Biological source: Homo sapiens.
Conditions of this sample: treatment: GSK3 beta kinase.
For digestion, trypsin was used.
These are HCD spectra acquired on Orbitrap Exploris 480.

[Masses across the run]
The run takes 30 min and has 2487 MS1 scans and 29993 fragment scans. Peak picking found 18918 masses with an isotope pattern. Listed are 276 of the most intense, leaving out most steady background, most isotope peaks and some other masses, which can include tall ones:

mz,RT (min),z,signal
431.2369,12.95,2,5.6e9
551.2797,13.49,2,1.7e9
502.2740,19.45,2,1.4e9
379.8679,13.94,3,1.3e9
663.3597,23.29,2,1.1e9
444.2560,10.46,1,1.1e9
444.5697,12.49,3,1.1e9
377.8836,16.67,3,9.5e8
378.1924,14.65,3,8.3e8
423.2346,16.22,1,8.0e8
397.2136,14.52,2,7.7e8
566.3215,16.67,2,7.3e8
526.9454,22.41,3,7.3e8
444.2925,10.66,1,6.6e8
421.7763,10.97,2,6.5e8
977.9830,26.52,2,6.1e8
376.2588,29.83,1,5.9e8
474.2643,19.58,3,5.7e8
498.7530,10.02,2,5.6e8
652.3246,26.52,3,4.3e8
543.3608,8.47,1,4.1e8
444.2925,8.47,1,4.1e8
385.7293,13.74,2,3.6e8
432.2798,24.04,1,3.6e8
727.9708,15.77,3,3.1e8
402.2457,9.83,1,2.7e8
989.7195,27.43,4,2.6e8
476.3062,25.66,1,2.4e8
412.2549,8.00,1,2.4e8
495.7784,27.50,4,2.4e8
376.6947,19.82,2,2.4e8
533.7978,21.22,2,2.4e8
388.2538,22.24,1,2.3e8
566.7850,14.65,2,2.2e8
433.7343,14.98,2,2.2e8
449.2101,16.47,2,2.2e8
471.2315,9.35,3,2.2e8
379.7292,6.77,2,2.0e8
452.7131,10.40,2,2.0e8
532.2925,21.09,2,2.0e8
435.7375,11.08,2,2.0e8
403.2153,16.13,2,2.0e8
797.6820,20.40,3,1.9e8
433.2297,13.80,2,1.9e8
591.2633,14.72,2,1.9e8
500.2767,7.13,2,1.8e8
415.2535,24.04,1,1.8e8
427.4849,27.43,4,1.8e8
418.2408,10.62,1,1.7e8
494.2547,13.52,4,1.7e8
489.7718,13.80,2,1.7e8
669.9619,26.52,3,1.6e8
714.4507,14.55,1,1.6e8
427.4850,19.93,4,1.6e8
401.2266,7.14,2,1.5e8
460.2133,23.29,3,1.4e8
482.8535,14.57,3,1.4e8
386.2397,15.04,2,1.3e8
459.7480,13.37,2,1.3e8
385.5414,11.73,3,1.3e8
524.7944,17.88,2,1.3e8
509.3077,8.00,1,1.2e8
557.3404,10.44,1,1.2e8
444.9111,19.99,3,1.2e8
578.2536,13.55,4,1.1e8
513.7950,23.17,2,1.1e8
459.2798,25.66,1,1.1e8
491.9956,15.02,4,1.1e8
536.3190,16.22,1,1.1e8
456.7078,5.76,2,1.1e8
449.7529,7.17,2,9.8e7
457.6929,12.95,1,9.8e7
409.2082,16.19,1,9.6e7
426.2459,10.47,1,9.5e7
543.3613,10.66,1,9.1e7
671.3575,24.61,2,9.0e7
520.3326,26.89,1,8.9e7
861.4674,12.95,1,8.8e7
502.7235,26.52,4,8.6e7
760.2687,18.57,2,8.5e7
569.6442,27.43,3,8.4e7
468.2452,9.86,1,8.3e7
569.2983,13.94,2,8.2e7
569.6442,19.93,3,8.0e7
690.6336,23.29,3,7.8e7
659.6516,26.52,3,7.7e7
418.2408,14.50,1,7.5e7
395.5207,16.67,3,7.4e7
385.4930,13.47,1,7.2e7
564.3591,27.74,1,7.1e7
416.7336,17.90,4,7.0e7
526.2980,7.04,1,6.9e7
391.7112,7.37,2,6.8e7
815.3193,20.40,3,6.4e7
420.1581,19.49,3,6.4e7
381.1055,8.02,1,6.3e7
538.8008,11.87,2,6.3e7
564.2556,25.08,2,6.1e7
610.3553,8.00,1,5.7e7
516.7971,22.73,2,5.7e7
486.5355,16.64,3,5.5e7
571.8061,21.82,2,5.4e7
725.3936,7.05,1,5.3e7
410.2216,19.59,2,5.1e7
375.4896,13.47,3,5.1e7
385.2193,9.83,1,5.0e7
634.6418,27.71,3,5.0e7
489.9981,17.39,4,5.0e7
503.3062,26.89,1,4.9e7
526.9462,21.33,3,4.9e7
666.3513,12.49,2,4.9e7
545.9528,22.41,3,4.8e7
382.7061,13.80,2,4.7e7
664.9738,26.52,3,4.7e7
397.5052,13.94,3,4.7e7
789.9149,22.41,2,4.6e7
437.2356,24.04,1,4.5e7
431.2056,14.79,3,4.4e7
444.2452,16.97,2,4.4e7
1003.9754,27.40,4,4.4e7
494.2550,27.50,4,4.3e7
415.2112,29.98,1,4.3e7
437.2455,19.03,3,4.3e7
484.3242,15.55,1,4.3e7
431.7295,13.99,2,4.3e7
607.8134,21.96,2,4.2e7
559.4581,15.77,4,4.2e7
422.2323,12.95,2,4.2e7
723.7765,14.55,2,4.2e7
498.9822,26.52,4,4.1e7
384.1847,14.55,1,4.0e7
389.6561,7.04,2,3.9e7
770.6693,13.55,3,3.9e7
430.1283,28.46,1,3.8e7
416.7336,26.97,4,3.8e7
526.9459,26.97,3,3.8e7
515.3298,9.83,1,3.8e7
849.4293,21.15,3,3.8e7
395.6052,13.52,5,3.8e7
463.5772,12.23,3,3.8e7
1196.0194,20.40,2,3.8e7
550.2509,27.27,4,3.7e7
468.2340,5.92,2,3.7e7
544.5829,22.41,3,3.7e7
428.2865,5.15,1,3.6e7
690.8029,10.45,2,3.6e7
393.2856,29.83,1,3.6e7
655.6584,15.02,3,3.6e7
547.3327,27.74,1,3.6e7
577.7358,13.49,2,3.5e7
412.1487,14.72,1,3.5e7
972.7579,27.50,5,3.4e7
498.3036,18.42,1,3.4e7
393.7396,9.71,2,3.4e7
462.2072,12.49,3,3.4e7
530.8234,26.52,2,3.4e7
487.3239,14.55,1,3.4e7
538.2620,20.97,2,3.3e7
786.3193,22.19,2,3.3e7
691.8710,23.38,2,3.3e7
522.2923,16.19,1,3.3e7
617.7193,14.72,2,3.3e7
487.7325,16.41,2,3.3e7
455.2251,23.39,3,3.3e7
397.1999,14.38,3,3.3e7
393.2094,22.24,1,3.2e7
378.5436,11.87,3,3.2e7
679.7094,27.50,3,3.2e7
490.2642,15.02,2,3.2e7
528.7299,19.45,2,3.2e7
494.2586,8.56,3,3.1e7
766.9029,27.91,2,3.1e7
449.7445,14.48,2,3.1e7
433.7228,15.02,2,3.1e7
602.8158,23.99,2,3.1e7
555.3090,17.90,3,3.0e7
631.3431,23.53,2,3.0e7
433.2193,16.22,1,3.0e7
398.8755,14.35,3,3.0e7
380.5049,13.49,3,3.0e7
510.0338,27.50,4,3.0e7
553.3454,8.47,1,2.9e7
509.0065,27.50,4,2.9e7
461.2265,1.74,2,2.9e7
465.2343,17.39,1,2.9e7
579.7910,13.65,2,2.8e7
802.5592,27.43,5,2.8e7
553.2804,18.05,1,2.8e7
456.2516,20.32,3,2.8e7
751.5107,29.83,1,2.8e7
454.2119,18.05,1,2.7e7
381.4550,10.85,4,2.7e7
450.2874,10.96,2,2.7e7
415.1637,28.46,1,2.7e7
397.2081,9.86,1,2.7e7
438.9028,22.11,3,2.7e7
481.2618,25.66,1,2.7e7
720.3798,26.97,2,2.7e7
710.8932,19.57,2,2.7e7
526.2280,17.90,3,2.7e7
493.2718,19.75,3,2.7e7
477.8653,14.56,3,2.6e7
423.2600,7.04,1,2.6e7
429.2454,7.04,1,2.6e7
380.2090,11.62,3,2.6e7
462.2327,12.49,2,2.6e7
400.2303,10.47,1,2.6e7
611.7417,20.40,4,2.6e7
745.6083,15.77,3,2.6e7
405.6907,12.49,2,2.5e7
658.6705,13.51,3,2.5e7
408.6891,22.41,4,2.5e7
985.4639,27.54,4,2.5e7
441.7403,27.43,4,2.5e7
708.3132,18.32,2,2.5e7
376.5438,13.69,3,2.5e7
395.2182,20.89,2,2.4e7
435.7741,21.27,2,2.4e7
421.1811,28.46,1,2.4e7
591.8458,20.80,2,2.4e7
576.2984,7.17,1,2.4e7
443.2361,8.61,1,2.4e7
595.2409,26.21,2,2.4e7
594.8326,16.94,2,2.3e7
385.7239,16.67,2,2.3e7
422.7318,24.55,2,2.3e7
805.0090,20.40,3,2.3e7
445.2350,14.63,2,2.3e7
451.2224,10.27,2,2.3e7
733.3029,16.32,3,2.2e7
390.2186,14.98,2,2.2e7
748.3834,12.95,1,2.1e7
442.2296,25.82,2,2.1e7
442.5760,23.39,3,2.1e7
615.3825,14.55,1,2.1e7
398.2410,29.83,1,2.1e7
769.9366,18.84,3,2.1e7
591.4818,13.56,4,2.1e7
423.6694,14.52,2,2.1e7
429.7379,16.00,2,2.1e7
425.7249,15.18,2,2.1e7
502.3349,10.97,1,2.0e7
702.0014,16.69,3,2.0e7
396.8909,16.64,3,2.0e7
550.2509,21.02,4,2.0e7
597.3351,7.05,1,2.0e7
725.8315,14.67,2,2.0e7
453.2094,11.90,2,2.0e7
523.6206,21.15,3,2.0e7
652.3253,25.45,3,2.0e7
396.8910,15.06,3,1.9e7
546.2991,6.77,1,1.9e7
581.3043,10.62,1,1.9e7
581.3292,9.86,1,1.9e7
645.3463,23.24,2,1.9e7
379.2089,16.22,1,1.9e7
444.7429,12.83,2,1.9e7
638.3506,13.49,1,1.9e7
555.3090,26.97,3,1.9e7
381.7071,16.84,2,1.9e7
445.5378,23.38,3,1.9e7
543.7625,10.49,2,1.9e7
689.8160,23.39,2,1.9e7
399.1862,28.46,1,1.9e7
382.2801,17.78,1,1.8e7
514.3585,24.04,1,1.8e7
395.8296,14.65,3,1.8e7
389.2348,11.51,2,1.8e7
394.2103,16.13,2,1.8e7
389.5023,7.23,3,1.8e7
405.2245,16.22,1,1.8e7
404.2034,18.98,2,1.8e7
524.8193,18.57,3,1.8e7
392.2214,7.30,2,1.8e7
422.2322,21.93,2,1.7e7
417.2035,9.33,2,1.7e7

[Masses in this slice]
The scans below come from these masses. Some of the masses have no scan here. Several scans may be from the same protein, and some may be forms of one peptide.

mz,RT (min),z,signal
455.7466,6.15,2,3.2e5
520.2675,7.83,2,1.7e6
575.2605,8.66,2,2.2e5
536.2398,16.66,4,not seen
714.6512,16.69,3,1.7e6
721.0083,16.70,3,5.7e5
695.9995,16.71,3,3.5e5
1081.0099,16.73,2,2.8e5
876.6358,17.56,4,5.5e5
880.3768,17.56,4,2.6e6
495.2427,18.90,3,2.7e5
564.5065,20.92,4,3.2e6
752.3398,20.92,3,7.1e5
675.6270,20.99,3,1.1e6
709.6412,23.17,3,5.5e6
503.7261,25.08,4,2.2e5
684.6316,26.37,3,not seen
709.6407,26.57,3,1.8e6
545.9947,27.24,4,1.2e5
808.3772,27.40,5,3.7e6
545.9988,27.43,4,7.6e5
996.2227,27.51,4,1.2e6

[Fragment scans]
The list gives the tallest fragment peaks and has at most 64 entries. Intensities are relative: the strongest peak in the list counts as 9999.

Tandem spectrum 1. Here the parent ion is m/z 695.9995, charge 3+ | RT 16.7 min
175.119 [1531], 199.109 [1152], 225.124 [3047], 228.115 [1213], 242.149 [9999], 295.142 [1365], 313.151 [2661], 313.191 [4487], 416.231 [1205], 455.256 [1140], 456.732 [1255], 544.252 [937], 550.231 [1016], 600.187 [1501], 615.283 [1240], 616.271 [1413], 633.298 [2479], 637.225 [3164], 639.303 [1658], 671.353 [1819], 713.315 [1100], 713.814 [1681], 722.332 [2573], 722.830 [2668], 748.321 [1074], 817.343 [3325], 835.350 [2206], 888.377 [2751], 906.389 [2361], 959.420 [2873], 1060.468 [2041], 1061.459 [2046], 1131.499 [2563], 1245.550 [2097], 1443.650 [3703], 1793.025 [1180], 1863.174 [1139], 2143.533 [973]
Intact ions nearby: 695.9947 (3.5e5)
Possible sequences: no reliable match

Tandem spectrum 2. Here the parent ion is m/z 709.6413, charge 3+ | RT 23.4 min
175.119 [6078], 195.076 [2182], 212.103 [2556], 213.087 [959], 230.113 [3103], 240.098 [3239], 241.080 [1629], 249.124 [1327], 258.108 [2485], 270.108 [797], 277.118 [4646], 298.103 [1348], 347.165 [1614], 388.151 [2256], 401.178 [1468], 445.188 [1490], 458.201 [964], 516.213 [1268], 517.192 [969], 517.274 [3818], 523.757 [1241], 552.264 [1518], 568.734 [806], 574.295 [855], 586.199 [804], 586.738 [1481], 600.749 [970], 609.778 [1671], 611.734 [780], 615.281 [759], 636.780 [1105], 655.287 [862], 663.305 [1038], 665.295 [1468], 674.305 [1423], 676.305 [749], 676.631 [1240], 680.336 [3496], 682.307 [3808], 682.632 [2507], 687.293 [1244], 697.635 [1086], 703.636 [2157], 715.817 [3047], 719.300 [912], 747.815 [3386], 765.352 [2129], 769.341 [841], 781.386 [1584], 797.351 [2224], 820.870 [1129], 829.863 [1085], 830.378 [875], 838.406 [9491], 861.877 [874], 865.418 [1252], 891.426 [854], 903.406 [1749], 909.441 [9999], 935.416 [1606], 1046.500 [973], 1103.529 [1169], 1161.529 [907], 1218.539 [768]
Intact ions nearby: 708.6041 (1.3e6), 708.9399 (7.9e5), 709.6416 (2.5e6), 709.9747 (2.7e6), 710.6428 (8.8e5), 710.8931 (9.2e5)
Possible sequences:
1. QEFEVM[+15.9949]ED[+57.0215]HAGTYGLGDR (weak)
2. QEFEVM[+15.9949]EDH[+57.0215]AGTYGLGDR (very weak)
3. QEFEVM[+15.9949]E[+57.0215]DHAGTYGLGDR (very weak)
Localization is not certain.
Matched peaks for the leading candidate:
  909.441 y9
  838.406 y8
  175.119 y1
  277.118 EF internal
  517.274 y5
  680.336 y6
  747.815 y13^2
  240.098 b2-18
  230.113 a2
  715.817 y13-64^2
  258.108 b2
  388.151 b3-17
  797.351 y14^2
  703.636 p-18^3
  765.352 y14-64^2
  903.406 y16-64^2
  609.778 y11^2
  241.080 b2-17
  347.165 y3
  935.416 y16^2
  781.386 y7
  665.295 y12-18^2
  674.305 y12^2
  249.124 EF-28 internal
  516.213 b4-18
  523.757 y10^2
  663.305 y6-17
  1046.500 y10
  517.192 b4-17
  861.877 y15^2
  891.426 y9-18
  1218.539 y11
  615.281 b5-18

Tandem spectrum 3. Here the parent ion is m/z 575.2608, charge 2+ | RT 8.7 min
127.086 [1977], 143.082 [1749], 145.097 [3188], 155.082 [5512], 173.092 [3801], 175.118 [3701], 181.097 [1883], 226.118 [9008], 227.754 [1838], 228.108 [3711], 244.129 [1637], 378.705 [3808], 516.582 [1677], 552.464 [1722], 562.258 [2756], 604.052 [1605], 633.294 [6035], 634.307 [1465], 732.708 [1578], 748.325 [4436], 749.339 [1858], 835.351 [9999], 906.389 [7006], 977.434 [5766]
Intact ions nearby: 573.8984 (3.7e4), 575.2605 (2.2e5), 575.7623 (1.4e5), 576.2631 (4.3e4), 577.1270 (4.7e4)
Possible sequences:
1. ATAASDANTGDR (very strong)
Matched peaks:
  835.351 y8
  226.118 b3-18
  906.389 y9
  633.294 y6
  977.434 y10
  155.082 b2-18
  748.325 y7
  173.092 b2
  175.118 y1
  145.097 a2
  562.258 y5
  143.082 AA internal
  244.129 b3

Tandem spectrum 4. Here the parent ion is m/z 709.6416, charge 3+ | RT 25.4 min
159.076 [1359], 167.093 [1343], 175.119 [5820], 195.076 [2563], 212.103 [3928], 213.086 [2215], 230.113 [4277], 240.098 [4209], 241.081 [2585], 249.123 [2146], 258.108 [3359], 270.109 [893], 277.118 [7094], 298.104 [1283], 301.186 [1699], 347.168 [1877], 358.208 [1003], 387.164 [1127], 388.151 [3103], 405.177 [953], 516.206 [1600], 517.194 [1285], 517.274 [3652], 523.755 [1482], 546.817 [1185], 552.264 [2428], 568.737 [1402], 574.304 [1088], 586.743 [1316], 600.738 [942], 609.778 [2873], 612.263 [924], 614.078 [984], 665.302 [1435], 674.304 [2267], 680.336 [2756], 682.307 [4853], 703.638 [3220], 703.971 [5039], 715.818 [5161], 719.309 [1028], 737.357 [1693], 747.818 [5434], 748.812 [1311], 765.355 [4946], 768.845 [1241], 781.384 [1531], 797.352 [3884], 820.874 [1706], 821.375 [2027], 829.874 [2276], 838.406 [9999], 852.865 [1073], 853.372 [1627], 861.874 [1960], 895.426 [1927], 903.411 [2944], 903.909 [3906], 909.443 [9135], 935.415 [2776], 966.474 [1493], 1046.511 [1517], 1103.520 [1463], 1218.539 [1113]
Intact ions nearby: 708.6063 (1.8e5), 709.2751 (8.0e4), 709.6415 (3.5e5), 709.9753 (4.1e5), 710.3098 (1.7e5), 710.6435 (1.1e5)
Possible sequences:
1. QEFEVM[+15.9949]EDH[+57.0215]AGTYGLGDR (weak)
2. QEFEVM[+15.9949]ED[+57.0215]HAGTYGLGDR (very weak)
Localization is not certain.
Matched peaks for the leading candidate:
  838.406 y8
  909.443 y9
  277.118 EF internal
  175.119 y1
  747.818 y13^2
  715.818 y13-64^2
  703.971 p-17^3
  765.355 y14-64^2
  230.113 a2
  240.098 b2-18
  903.909 y16-64^2 iso1
  797.352 y14^2
  517.274 y5
  258.108 b2
  703.638 p-18^3
  388.151 b3-17
  903.411 y16-64^2
  609.778 y11^2
  935.415 y16^2
  680.336 y6
  241.081 b2-17
  552.264 y10^2
  829.874 y15-64^2
  674.304 y12^2
  249.123 EF-28 internal
  821.375 y8-17
  861.874 y15^2
  347.168 y3
  853.372 y15-18^2 iso1
  516.206 b4-18
  781.384 y7
  1103.520 y10
  159.076 GT internal
  517.194 b4-17
  387.164 b3-18
  1218.539 y11
  852.865 y15-18^2
  405.177 b3
  600.738 b9-18^2

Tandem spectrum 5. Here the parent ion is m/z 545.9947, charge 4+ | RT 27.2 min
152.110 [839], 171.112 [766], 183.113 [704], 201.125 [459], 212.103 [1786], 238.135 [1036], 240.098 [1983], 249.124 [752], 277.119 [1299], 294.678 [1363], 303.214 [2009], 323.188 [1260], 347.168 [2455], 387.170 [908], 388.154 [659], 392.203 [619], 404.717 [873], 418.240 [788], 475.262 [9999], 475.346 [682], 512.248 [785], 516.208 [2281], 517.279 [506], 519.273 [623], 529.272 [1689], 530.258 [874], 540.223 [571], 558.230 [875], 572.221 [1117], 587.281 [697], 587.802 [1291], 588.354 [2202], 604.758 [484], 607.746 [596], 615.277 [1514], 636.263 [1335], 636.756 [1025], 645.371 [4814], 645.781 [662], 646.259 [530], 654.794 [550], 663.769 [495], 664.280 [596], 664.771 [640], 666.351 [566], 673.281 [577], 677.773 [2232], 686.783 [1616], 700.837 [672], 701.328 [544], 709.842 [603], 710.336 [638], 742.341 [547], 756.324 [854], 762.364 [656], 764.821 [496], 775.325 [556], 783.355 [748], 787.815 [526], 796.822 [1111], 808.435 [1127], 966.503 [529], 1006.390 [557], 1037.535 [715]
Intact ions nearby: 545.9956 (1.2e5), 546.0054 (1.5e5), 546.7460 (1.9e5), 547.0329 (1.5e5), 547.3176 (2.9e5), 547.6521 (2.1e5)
Possible sequences:
1. [-17.0265]-QEFEVM[+15.9949]EDHAGTYGLGDRK (very strong)
Matched peaks:
  475.262 y4
  645.371 y6
  588.354 y5
  303.214 y2
  294.678 y5^2
  277.119 EF internal
  587.802 y11^2
  323.188 y6^2
  808.435 y7
  238.135 y4^2
  636.756 b11^2
  404.717 y7^2
  152.110 y2^2
  418.240 y3
  171.112 GL internal
  249.124 EF-28 internal
  783.355 y14^2
  1037.535 y10
  700.837 y13-18^2
  388.154 b3
  519.273 y10^2
  392.203 y11^3
  709.842 y13^2
  701.328 y13-17^2
  966.503 y9

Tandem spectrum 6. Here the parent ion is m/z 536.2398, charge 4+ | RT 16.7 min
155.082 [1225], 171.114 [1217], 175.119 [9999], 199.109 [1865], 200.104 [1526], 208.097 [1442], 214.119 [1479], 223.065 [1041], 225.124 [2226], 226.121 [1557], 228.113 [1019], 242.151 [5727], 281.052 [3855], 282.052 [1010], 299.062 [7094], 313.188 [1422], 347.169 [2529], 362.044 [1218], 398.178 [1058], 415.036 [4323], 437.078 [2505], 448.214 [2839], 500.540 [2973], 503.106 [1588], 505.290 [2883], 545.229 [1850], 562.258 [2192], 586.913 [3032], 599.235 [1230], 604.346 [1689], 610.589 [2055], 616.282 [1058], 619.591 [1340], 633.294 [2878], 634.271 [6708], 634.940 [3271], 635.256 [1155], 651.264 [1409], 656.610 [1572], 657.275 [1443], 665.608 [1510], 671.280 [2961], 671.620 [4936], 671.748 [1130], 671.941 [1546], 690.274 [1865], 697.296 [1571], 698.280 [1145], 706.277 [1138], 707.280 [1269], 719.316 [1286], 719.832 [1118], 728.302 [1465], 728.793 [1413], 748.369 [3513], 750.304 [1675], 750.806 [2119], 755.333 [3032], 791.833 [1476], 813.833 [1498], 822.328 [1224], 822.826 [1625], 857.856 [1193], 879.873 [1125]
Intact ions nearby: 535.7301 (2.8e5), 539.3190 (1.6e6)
Possible sequences:
1. IQAAASTPTNATAASDANTGDR with a calcium ion in place of two protons (+37.947 Da); the site is not settled (weak)
Matched peaks:
  175.119 y1
  242.151 b2
  633.294 y6
  448.214 y4
  347.169 y3
  225.124 b2-17
  562.258 y5
  750.806 y15^2 iso1
  545.229 y5-17
  750.304 y15^2
  214.119 AAA internal
  791.833 y16-18^2
  313.188 b3
  651.264 y13^2
  879.873 y18^2

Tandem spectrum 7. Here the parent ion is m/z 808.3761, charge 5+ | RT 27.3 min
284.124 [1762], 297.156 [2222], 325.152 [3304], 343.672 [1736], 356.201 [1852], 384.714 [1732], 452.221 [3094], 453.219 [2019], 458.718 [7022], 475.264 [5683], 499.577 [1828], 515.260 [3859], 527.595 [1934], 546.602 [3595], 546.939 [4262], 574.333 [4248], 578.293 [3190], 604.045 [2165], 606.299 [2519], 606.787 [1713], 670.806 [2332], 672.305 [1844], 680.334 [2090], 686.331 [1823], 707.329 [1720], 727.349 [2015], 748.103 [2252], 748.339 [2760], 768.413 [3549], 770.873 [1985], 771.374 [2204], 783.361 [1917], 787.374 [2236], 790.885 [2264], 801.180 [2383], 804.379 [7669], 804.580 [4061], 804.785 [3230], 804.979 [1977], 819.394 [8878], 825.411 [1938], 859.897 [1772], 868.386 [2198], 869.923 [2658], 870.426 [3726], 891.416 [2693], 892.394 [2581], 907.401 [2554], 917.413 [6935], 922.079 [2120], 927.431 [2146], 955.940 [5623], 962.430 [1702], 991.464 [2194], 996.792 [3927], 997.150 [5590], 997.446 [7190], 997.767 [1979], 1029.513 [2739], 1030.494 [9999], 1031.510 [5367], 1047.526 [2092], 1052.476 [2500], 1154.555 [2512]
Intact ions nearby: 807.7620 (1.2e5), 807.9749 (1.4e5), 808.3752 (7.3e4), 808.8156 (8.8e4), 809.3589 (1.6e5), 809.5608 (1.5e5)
Possible sequences:
1. QAAAQPHTEIPEGTTAEEAGIGDT[+79.9663]PSLEDEAAGHVTQAR selected as M+2 (very weak)
2. QAAAQPHTEIPEGT[+79.9663]TAEEAGIGDTPSLEDEAAGHVTQAR selected as M+2 (very weak)
3. QAAAQPHTEIPEGTT[+79.9663]AEEAGIGDTPSLEDEAAGHVTQAR selected as M+2 (very weak)
Localization is not certain.
Matched peaks for the leading candidate:
  1030.494 b10-17
  458.718 b9-18^2
  917.413 b9-17
  475.264 y4
  574.333 y5
  515.260 b10-18^2
  768.413 y7
  325.152 b4-17
  578.293 PHTEI internal
  1029.513 b10-18
  1154.555 y11
  1052.476 y20^2
  790.885 y15^2
  297.156 AQP internal
  1047.526 b10
  527.595 y15^3
  356.201 y6^2
  284.124 PEG internal
  343.672 b7-18^2
  384.714 y7^2

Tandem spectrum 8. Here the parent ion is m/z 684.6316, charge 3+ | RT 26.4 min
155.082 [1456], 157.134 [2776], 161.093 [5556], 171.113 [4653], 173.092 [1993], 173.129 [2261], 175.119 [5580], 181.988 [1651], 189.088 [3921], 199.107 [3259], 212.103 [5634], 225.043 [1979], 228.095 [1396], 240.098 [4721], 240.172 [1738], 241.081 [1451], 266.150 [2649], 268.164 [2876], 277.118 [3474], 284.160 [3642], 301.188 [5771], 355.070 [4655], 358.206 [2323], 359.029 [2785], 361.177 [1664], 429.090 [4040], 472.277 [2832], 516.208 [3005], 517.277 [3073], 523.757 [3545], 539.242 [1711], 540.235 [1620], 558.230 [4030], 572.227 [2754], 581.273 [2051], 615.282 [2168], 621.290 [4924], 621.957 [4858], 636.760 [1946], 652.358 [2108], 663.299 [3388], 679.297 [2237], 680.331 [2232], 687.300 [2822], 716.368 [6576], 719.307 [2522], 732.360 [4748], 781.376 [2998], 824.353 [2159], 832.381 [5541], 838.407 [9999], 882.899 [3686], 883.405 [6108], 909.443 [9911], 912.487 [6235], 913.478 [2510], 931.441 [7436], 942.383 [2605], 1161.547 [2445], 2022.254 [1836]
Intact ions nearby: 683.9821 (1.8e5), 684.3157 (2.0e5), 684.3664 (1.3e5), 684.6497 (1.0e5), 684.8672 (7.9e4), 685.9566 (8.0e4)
Possible sequences:
1. QEFE[-18.0106]VM[+15.9949]EDHAGTYGLGDR (moderate)
2. QEFEVM[+15.9949]E[-18.0106]DHAGTYGLGDR (very weak)
Localization is not certain.
Matched peaks for the leading candidate:
  838.407 y8
  909.443 y9
  175.119 y1
  240.098 b2-18
  523.757 y10^2
  663.299 y6-17
  517.277 y5
  516.208 b4
  781.376 y7
  572.227 b9^2
  942.383 b8-64
  719.307 y13^2
  1161.547 y11
  680.331 y6
  615.282 b5
  824.353 y15^2
  581.273 y11^2
  241.081 b2-17

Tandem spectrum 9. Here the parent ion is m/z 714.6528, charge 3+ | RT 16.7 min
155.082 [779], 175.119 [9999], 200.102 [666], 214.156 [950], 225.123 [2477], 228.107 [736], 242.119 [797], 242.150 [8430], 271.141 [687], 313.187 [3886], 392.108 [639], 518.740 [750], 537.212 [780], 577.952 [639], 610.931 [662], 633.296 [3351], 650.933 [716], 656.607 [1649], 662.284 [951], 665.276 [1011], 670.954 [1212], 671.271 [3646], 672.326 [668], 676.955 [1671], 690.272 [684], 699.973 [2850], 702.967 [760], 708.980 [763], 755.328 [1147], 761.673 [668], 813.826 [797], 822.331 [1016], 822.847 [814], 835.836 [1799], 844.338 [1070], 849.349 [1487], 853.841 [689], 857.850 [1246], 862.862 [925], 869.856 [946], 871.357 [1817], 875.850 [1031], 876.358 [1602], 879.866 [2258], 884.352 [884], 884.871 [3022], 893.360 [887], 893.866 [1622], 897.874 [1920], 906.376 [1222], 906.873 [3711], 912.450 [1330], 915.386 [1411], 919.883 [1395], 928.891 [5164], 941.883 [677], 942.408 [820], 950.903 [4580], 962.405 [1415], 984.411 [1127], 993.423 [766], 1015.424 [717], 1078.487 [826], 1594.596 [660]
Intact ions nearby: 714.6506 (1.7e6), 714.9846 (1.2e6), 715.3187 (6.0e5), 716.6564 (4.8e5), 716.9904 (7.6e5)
Possible sequences: not identified

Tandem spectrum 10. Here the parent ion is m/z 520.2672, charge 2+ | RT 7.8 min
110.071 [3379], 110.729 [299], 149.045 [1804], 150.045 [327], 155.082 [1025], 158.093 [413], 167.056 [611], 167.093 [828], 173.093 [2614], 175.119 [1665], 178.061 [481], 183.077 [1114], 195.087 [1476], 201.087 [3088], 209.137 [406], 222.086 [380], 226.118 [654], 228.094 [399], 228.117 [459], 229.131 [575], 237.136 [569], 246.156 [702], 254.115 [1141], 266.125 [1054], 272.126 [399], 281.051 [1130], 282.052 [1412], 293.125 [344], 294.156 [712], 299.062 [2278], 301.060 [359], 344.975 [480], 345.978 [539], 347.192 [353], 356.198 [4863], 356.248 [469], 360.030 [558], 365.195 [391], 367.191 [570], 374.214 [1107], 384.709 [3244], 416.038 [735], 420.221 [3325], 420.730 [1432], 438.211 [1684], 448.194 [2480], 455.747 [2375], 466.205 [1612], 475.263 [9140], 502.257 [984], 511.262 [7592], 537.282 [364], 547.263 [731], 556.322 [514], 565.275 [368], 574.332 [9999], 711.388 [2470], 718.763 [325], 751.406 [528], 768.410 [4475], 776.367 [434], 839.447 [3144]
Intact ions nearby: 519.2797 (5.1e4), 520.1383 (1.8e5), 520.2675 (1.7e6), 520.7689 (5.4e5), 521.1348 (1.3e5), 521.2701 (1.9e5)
Possible sequences:
1. EAAGHVTQAR (very strong)
Matched peaks:
  574.332 y5
  475.263 y4
  511.262 p-18^2
  356.198 y6^2
  768.410 y7
  110.071 H immonium
  384.709 y7^2
  839.447 y8
  201.087 b2
  173.093 a2
  448.194 b5-18
  711.388 y6
  455.747 y9^2
  438.211 a5
  175.119 y1
  466.205 b5
  195.087 GH internal
  254.115 b3-18
  183.077 b2-18
  374.214 y3
  266.125 AGH internal
  167.093 GH-28 internal
  547.263 b6-18
  294.156 GHV internal
  246.156 y2
  229.131 y2-17
  237.136 HV internal
  556.322 y5-18
  776.367 b8-18
  158.093 y1-17
  272.126 b3
  365.195 AGHV internal
  565.275 b6
  537.282 a6
  347.192 y6-18^2

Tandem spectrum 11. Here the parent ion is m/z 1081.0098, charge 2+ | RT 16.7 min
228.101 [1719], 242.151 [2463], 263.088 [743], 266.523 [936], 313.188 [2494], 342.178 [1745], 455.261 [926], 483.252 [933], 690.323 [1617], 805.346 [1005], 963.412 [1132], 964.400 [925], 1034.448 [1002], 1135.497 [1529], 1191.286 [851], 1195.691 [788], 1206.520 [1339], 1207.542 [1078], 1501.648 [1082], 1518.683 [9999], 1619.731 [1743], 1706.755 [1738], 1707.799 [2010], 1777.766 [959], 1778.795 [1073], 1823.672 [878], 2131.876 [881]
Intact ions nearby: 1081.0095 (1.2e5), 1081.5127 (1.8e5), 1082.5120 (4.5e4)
Possible sequences:
1. IQAAASTPTNATAASDANTGD[+57.0215]R (moderate)
Matched peaks:
  1518.683 y15
  313.188 b3
  242.151 b2
  342.178 QAAA internal
  1619.731 y16
  1706.755 y17
  690.323 y6
  1135.497 y11
  1206.520 y12
  963.412 y9
  1501.648 y15-17
  805.346 y7
  1034.448 y10
  1777.766 y18
  455.261 b5

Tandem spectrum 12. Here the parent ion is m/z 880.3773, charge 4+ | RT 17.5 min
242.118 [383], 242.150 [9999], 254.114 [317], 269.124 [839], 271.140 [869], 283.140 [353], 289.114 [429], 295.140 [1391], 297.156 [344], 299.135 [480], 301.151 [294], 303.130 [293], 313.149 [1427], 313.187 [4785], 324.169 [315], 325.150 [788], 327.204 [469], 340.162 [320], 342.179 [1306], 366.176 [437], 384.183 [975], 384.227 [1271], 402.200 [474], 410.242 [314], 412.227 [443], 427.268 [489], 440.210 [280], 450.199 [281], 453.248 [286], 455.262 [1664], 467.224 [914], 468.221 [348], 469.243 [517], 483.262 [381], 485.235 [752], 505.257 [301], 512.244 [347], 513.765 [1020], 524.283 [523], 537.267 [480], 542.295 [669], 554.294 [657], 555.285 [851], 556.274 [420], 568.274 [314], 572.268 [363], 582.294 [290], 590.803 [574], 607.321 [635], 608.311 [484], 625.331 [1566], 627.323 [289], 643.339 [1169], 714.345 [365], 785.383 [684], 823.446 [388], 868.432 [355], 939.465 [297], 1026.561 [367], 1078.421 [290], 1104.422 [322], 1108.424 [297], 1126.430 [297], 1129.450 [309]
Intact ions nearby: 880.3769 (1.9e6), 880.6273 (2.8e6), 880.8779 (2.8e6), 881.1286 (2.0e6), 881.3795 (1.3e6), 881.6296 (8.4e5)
Possible sequences:
1. IQAAASTPTNATAASDANTGDRGQTNNAASASASNST, carrying an iron(III) ion in place of three protons (+52.911 Da) at an undetermined site (weak)
Matched peaks:
  242.150 b2
  313.187 b3
  455.262 b5
  625.331 b7-18
  313.149 PTN internal
  295.140 PTN-18 internal
  342.179 QAAA internal
  384.227 b4
  643.339 b7
  271.140 QAA internal
  485.235 PTNAT internal
  542.295 b6
  524.283 b6-18
  427.268 a5
  289.114 SNS internal
  556.274 PTNATA internal
  301.151 AAAS internal
  303.130 y3-18

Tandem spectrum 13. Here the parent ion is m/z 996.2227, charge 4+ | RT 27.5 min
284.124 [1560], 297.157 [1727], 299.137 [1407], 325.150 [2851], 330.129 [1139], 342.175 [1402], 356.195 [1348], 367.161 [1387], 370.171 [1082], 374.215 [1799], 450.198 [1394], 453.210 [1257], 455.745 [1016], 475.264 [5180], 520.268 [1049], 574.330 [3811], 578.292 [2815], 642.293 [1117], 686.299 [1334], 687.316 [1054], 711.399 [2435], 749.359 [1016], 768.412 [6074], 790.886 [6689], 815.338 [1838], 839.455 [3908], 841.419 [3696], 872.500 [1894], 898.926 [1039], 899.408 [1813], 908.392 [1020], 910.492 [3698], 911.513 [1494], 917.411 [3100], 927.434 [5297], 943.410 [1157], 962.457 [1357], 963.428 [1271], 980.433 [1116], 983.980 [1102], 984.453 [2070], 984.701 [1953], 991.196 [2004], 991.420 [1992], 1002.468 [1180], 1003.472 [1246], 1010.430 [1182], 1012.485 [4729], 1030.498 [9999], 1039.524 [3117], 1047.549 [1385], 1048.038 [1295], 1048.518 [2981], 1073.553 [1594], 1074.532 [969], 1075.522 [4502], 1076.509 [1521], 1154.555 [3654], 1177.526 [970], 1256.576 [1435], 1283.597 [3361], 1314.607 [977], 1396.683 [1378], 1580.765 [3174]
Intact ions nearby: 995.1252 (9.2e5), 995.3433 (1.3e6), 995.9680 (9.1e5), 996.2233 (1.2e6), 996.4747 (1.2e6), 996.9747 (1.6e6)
Possible sequences: unassigned

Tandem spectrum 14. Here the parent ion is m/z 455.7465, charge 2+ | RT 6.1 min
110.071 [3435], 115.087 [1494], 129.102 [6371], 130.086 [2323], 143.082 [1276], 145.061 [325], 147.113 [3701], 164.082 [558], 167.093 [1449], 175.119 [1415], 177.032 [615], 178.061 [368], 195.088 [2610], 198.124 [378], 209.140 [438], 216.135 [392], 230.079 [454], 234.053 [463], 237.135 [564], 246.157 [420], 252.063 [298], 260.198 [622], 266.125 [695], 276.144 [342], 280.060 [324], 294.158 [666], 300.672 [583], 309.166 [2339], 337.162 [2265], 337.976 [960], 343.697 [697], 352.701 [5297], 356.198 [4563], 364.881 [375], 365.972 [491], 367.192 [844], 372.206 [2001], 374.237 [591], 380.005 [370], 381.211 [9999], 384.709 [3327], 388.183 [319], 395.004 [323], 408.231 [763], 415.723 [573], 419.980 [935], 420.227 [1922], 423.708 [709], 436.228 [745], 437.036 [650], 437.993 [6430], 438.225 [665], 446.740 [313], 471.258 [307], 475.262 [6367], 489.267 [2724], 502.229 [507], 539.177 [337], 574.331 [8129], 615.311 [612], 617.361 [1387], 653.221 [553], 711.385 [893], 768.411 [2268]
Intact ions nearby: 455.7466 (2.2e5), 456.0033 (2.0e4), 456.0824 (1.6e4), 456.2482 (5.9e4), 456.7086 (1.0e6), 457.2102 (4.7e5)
Against scan 10, this peptide measures about 129.04 Da lighter. The peaks in common include scan 10's y1, y2, y4, y5, y6, y6^2, y7 and y7^2. Shifted by that mass: that scan's b3 to 143.082 (b2 here), b5 to 337.162 (b4 here), b6 to 436.228 (b5 here).
Possible sequences:
1. AAGHVTQAR (very strong)
Matched peaks:
  574.331 y5
  475.262 y4
  356.198 y6^2
  110.071 H immonium
  384.709 y7^2
  309.166 a4
  768.411 y7
  337.162 b4
  420.227 y8^2
  115.087 a2
  175.119 y1
  143.082 b2
  711.385 y6
  436.228 b5
  266.125 AGH internal
  294.158 GHV internal
  246.157 y2
  446.740 p-18^2

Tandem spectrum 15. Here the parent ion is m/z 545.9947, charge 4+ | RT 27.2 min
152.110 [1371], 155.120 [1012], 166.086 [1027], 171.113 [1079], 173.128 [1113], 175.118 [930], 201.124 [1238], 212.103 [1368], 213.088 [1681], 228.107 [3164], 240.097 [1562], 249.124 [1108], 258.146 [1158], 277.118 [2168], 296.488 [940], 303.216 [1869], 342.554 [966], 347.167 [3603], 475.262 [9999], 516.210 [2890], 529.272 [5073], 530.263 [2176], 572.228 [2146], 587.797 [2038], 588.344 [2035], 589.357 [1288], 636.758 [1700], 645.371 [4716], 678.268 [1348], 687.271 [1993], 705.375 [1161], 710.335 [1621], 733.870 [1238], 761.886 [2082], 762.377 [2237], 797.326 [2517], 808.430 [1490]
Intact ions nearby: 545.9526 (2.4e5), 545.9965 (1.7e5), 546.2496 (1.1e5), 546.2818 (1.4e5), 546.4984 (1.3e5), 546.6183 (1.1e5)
The same precursor as scan 5 and at about the same time. The peaks in common include that scan's b11^2, y2, y2^2, y4, y5, y6, y7 and y11^2.
Possible sequences:
1. [-17.0265]-QEFEVM[+15.9949]EDHAGTYGLGDRK (strong)
Matched peaks:
  475.262 y4
  645.371 y6
  797.326 b14^2
  277.118 EF internal
  587.797 y11^2
  588.344 y5
  687.271 b12^2
  303.216 y2
  636.758 b11^2
  213.088 a2
  808.430 y7
  152.110 y2^2
  678.268 b12-18^2
  249.124 EF-28 internal
  171.113 GL internal

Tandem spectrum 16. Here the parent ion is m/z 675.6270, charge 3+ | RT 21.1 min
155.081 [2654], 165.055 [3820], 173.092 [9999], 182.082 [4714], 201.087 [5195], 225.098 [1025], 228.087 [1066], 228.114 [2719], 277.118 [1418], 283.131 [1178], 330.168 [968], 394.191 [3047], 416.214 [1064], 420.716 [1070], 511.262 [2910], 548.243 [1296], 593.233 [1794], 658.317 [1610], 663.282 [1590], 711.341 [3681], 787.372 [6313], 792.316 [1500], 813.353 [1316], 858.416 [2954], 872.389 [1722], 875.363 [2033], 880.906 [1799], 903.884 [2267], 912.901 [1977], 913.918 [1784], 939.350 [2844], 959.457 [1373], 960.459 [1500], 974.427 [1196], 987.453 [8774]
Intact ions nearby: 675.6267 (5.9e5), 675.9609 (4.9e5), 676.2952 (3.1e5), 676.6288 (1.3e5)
Possible sequences:
1. AEPRQEFEVM[+15.9949]EDHAGTY (very strong)
Matched peaks:
  173.092 a2
  987.453 b8
  787.372 PRQEFE internal
  201.087 b2
  182.082 y1
  711.341 b6
  858.416 b7
  511.262 EPRQ internal
  939.350 y8
  903.884 y15-18^2
  912.901 y15^2
  663.282 y6
  792.316 y7
  960.459 a8 iso1
  277.118 EF internal
  959.457 a8
  548.243 y5
  974.427 y9-64
  283.131 y2

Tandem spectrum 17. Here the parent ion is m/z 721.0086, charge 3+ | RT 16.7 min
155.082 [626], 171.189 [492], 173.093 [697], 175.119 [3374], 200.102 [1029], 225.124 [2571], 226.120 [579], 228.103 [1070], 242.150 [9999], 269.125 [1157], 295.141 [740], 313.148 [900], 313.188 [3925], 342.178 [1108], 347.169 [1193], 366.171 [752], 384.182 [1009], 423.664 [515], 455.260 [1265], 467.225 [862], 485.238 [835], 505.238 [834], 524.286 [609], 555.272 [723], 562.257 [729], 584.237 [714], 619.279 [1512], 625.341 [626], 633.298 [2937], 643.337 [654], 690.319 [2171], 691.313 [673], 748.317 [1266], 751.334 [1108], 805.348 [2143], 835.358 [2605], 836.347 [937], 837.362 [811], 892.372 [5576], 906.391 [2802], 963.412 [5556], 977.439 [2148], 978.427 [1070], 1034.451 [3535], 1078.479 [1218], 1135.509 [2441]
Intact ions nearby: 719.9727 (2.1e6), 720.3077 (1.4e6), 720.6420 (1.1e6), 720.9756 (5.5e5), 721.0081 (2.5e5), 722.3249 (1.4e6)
Possible sequences:
1. IQAAASTPTNATAASDANTGD[+57.0215]R (moderate)
Matched peaks:
  242.150 b2
  892.372 y8
  963.412 y9
  313.188 b3
  1034.451 y10
  175.119 y1
  225.124 b2-17
  1135.509 y11
  690.319 y6
  805.348 y7
  619.279 y5
  455.260 b5
  347.169 y2
  342.178 QAAA internal
  751.334 y15-17^2
  200.102 QA internal
  313.148 PTN internal
  485.238 PTNAT internal
  505.238 y4
  295.141 PTN-18 internal
  173.093 AT internal
  643.337 b7
  155.082 AT-18 internal
  625.341 b7-18
  524.286 b6-18

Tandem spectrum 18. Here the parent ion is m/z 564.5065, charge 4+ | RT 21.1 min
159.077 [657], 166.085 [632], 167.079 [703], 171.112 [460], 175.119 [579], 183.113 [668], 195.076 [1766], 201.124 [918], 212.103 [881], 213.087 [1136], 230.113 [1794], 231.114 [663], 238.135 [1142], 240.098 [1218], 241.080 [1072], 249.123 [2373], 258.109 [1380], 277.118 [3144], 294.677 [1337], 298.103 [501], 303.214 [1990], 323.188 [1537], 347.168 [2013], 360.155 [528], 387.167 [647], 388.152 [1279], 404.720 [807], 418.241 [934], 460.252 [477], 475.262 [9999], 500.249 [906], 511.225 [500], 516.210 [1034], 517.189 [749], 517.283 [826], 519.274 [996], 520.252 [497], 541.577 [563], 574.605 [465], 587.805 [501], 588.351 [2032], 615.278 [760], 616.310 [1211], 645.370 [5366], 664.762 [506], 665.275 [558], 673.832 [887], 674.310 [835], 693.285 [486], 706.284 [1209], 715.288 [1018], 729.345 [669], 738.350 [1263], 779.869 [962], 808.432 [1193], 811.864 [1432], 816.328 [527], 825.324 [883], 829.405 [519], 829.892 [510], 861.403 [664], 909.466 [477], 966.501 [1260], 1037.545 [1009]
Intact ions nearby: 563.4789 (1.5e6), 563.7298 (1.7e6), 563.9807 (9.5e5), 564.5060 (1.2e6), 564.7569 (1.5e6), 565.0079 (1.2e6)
Possible sequences:
1. QEFEVM[+15.9949]EDH[+57.0215]AGTYGLGDRK (very weak)
2. QEFEVM[+15.9949]ED[+57.0215]HAGTYGLGDRK (very weak)
Localization is not certain.
Matched peaks for the leading candidate:
  475.262 y4
  645.370 y6
  277.118 EF internal
  249.123 EF-28 internal
  588.351 y5
  303.214 y2
  230.113 a2
  323.188 y6^2
  811.864 y14^2
  258.109 b2
  294.677 y5^2
  388.152 b3-17
  738.350 y13^2
  966.501 y9
  240.098 b2-18
  616.310 y11^2
  808.432 y7
  238.135 y4^2
  241.080 b2-17
  516.210 b4-18
  715.288 b12-18^2
  1037.545 y10
  519.274 y10^2
  779.869 y14-64^2
  418.241 y3
  673.832 y12^2
  825.324 b14-18^2
  404.720 y7^2
  615.278 b5-18
  517.189 b4-17
  729.345 y13-18^2
  861.403 y15^2
  159.077 GT internal
  387.167 b3-18
  541.577 y14^3
  829.405 y15-64^2
  664.762 b11-18^2
  574.605 y15^3
  171.112 GL internal

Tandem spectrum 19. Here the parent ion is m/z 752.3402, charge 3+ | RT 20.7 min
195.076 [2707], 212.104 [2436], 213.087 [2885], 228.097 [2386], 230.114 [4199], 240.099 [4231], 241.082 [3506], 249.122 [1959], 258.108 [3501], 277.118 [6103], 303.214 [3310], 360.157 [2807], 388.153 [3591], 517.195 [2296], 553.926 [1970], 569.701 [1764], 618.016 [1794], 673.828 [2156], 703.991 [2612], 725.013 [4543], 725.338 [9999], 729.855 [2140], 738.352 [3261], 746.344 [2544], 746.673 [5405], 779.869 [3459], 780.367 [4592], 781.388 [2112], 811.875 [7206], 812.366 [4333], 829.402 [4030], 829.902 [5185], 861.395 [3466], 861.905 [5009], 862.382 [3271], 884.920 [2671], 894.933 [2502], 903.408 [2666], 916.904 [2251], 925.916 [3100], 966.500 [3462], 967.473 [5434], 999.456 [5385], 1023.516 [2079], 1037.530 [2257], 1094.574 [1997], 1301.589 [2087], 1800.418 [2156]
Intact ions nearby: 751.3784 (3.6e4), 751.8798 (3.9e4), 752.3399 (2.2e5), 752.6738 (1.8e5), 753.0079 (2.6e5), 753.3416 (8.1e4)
Possible sequences:
1. QEFEVM[+15.9949]EDHAGTYGLGD[+57.0215]RK (weak)
2. QEFEVM[+15.9949]EDH[+57.0215]AGTYGLGDRK (very weak)
3. QEFEVM[+15.9949]ED[+57.0215]HAGTYGLGDRK (very weak)
Localization is not certain.
Matched peaks for the leading candidate:
  811.875 y14^2
  277.118 EF internal
  746.673 p-17^3
  999.456 y17^2
  829.902 y15-64^2 iso1
  780.367 y14-64^2 iso1
  240.099 b2-18
  230.114 a2
  829.402 y15-64^2
  388.153 b3-17
  241.082 b2-17
  258.108 b2
  861.395 y15^2
  966.500 y8
  779.869 y14-64^2
  303.214 y2
  862.382 b15^2
  738.352 y13^2
  925.916 y16^2
  746.344 p-18^3
  517.195 b4-17
  916.904 y16-18^2
  673.828 y12^2
  1023.516 y9
  1094.574 y10
  249.122 EF-28 internal

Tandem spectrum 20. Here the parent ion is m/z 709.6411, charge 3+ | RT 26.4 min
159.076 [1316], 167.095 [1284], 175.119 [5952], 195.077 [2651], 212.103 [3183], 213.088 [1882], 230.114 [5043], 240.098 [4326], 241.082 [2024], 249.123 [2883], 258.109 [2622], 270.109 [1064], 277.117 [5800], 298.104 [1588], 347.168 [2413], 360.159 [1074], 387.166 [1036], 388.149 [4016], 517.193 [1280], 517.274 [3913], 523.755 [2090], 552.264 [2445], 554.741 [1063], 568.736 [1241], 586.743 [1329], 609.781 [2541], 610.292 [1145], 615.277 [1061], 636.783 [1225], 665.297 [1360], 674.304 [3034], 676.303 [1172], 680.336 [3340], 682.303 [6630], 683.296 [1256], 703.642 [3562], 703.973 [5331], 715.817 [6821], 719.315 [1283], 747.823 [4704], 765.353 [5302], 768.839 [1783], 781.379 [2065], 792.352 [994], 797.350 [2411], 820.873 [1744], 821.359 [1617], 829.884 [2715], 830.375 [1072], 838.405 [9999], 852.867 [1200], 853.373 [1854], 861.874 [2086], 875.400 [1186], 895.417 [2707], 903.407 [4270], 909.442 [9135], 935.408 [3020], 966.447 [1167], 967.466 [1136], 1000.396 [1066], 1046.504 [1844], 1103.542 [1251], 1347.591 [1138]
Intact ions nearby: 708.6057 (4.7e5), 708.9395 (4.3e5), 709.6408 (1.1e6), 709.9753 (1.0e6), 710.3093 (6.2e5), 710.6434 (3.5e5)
Possible sequences:
1. QEFEVM[+15.9949]ED[+57.0215]HAGTYGLGDR (weak)
2. QEFEVM[+15.9949]EDH[+57.0215]AGTYGLGDR (very weak)
3. QEFEVM[+15.9949]E[+57.0215]DHAGTYGLGDR (very weak)
Localization is not certain.
Matched peaks for the leading candidate:
  838.405 y8
  909.442 y9
  715.817 y13-64^2
  175.119 y1
  277.117 EF internal
  703.973 p-17^3
  765.353 y14-64^2
  230.114 a2
  747.823 y13^2
  240.098 b2-18
  903.407 y16-64^2
  388.149 b3-17
  517.274 y5
  703.642 p-18^3
  680.336 y6
  674.304 y12^2
  935.408 y16^2
  249.123 EF-28 internal
  258.109 b2
  609.781 y11^2
  347.168 y3
  797.350 y14^2
  523.755 y10^2
  861.874 y15^2
  781.379 y7
  241.082 b2-17
  853.373 y15-18^2 iso1
  1046.504 y10
  665.297 y12-18^2
  159.076 GT internal
  517.193 b4-17
  852.867 y15-18^2
  1347.591 y12
  615.277 b5-18
  387.166 b3-18

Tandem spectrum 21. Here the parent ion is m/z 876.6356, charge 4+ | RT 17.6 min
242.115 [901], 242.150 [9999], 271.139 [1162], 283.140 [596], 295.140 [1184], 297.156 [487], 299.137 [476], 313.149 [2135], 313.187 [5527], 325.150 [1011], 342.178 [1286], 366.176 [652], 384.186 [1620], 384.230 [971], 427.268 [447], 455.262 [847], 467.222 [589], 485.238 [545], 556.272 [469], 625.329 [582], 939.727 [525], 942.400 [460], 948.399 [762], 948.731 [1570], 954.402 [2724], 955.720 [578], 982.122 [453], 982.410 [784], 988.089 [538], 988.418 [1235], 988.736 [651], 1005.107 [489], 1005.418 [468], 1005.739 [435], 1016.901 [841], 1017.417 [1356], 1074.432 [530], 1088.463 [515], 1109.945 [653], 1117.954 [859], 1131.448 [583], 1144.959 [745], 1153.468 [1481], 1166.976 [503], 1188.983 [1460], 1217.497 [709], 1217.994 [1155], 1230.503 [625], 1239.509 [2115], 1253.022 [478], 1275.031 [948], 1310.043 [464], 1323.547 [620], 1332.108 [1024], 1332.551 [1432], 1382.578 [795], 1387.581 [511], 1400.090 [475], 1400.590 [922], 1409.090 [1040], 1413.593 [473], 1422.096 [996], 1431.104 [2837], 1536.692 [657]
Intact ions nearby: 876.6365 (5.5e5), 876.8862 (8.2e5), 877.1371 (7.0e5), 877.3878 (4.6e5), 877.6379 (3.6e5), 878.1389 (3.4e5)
Possible sequences:
1. IQAAASTPTNATAASDANTGDRGQTNNAASASASNST, carrying a calcium ion in place of two protons (+37.947 Da) at an undetermined site (weak)
Matched peaks:
  242.150 b2
  313.187 b3
  1431.104 y30^2
  313.149 PTN internal
  1239.509 y26^2
  384.186 PTNA internal
  1153.468 y24^2
  1188.983 y25^2
  342.178 QAAA internal
  295.140 PTN-18 internal
  271.139 QAA internal
  1422.096 y30-18^2
  384.230 b4
  1275.031 y27^2
  1117.954 y23^2
  455.262 b5
  1382.578 y29^2
  1144.959 y24-17^2
  1536.692 y16
  1230.503 y26-18^2
  1323.547 y28-17^2
  625.329 b7-18
  485.238 PTNAT internal
  1074.432 y22^2
  556.272 PTNATA internal
  427.268 a5

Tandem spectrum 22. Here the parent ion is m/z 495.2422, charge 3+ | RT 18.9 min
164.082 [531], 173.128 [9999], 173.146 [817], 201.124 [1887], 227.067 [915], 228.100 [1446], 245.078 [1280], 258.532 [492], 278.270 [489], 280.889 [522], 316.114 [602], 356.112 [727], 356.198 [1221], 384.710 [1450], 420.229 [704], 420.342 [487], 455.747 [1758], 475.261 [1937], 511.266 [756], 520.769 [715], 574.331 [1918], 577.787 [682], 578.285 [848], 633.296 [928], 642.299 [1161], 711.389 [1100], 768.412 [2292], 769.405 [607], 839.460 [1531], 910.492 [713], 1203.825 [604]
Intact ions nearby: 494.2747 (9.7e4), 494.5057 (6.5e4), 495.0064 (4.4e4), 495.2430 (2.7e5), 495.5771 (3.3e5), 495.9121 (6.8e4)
Against scan 10, the neutral mass is about 444.18 Da heavier. Shared peaks include scan 10's y4, y5, y6, y6^2, y7, y7^2, y8 and y9^2.
Possible sequences:
1. SLEDEAAGHVTQAR (very strong)
Matched peaks:
  173.128 a2
  768.412 y7
  475.261 y4
  574.331 y5
  201.124 b2
  455.747 y9^2
  839.460 y8
  384.710 y7^2
  245.078 ED internal
  356.198 y6^2
  642.299 y12^2
  711.389 y6
  633.296 y12-18^2
  227.067 ED-18 internal
  578.285 y11^2 iso1
  511.266 y10-18^2
  910.492 y9
  420.229 y8^2
  577.787 y11^2
  316.114 DEA internal

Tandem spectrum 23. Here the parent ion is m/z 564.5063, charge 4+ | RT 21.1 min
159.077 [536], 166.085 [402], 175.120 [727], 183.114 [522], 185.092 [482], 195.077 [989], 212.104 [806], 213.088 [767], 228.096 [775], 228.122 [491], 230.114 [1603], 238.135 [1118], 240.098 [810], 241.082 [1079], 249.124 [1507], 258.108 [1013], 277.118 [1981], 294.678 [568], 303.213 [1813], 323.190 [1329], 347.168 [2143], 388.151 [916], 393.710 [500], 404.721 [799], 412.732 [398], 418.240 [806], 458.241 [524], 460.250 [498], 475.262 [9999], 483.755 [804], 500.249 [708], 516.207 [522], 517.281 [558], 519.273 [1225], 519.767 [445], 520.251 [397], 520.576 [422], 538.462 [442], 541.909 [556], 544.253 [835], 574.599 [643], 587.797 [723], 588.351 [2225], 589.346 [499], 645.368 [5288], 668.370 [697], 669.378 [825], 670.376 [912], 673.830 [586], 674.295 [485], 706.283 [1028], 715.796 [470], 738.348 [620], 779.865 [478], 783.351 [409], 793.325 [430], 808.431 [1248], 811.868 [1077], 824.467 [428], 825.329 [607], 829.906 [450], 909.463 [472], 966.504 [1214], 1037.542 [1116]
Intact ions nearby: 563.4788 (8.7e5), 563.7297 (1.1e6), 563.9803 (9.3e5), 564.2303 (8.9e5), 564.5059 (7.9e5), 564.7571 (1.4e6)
Compared with scan 5, this peptide measures about 74.05 Da heavier. Recurring here: that scan's y6, y6^2, y7, y7^2, y9, y10, y10^2 and y11^2.
Possible sequences:
1. QEFEVM[+15.9949]ED[+57.0215]HAGTYGLGDRK (moderate)
2. QEFEVM[+15.9949]EDH[+57.0215]AGTYGLGDRK (very weak)
3. QEFEVM[+15.9949]E[+57.0215]DHAGTYGLGDRK (very weak)
Localization is not certain.
Matched peaks for the leading candidate:
  475.262 y4
  645.368 y6
  588.351 y5
  277.118 EF internal
  303.213 y2
  230.114 a2
  249.124 EF-28 internal
  323.190 y6^2
  808.431 y7
  519.273 y10^2
  966.504 y9
  238.135 y4^2
  1037.542 y10
  241.082 b2-17
  811.868 y14^2
  258.108 b2
  388.151 b3-17
  240.098 b2-18
  418.240 y3
  483.755 y9^2
  404.721 y7^2
  587.797 y11^2
  574.599 y15^3
  738.348 y13^2
  825.329 b14-18^2
  673.830 y12^2
  294.678 y5^2
  159.077 GT internal
  458.241 y4-17
  516.207 b4-18
  779.865 y14-64^2

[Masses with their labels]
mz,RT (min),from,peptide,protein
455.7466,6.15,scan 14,AAGHVTQAR,a variant or close relative of MAPT
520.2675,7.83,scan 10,EAAGHVTQAR,a variant or close relative of MAPT
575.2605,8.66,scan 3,ATAASDANTGDR,GSK3B
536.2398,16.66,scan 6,"IQAAASTPTNATAASDANTGDR plus a calcium ion in place of two protons (+37.947 Da), site not determined (only a guess)","GSK3B, if the peptide is right"
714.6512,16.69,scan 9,unassigned,-
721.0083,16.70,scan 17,IQAAASTPTNATAASDANTGD[+57.0215]R (uncertain),"GSK3B, if the peptide is right"
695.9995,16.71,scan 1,unassigned,-
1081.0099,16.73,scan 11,IQAAASTPTNATAASDANTGD[+57.0215]R (uncertain),"GSK3B, if the peptide is right"
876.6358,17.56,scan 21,"IQAAASTPTNATAASDANTGDRGQTNNAASASASNST and a calcium ion in place of two protons (+37.947 Da), position not fixed by the fragments (only a guess)","GSK3B, if the peptide is right"
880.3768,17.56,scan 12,IQAAASTPTNATAASDANTGDRGQTNNAASASASNST + an iron(III) ion in place of three protons (+52.911 Da) (site open) (only a guess),"GSK3B, if the peptide is right"
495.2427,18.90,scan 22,SLEDEAAGHVTQAR,a variant or close relative of MAPT
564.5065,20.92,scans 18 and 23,QEFEVM[+15.9949]ED[+57.0215]HAGTYGLGDRK (site uncertain),MAPT
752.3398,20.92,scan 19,QEFEVM[+15.9949]EDHAGTYGLGD[+57.0215]RK (only a guess),"MAPT, if the peptide is right"
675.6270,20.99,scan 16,AEPRQEFEVM[+15.9949]EDHAGTY,MAPT
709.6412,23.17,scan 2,QEFEVM[+15.9949]ED[+57.0215]HAGTYGLGDR (only a guess),"MAPT, if the peptide is right"
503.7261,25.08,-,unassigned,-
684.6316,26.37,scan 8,QEFE[-18.0106]VM[+15.9949]EDHAGTYGLGDR (site uncertain),MAPT
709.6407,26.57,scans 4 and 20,QEFEVM[+15.9949]ED[+57.0215]HAGTYGLGDR (uncertain),"MAPT, if the peptide is right"
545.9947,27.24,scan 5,[-17.0265]-QEFEVM[+15.9949]EDHAGTYGLGDRK,MAPT
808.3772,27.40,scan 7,QAAAQPHTEIPEGTTAEEAGIGDT[+79.9663]PSLEDEAAGHVTQAR selected as M+2 (only a guess),"a variant or close relative of MAPT, if the peptide is right"
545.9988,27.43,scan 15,[-17.0265]-QEFEVM[+15.9949]EDHAGTYGLGDRK,MAPT
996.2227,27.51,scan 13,unassigned,-

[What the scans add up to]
- Scans 5, 8, 10, 14, 15, 16, 22 and 23: 6 peptides of Microtubule-associated protein tau (MAPT, P10636) or of its close relatives. Scans 2, 4, 7, 18, 19 and 20 may belong here too.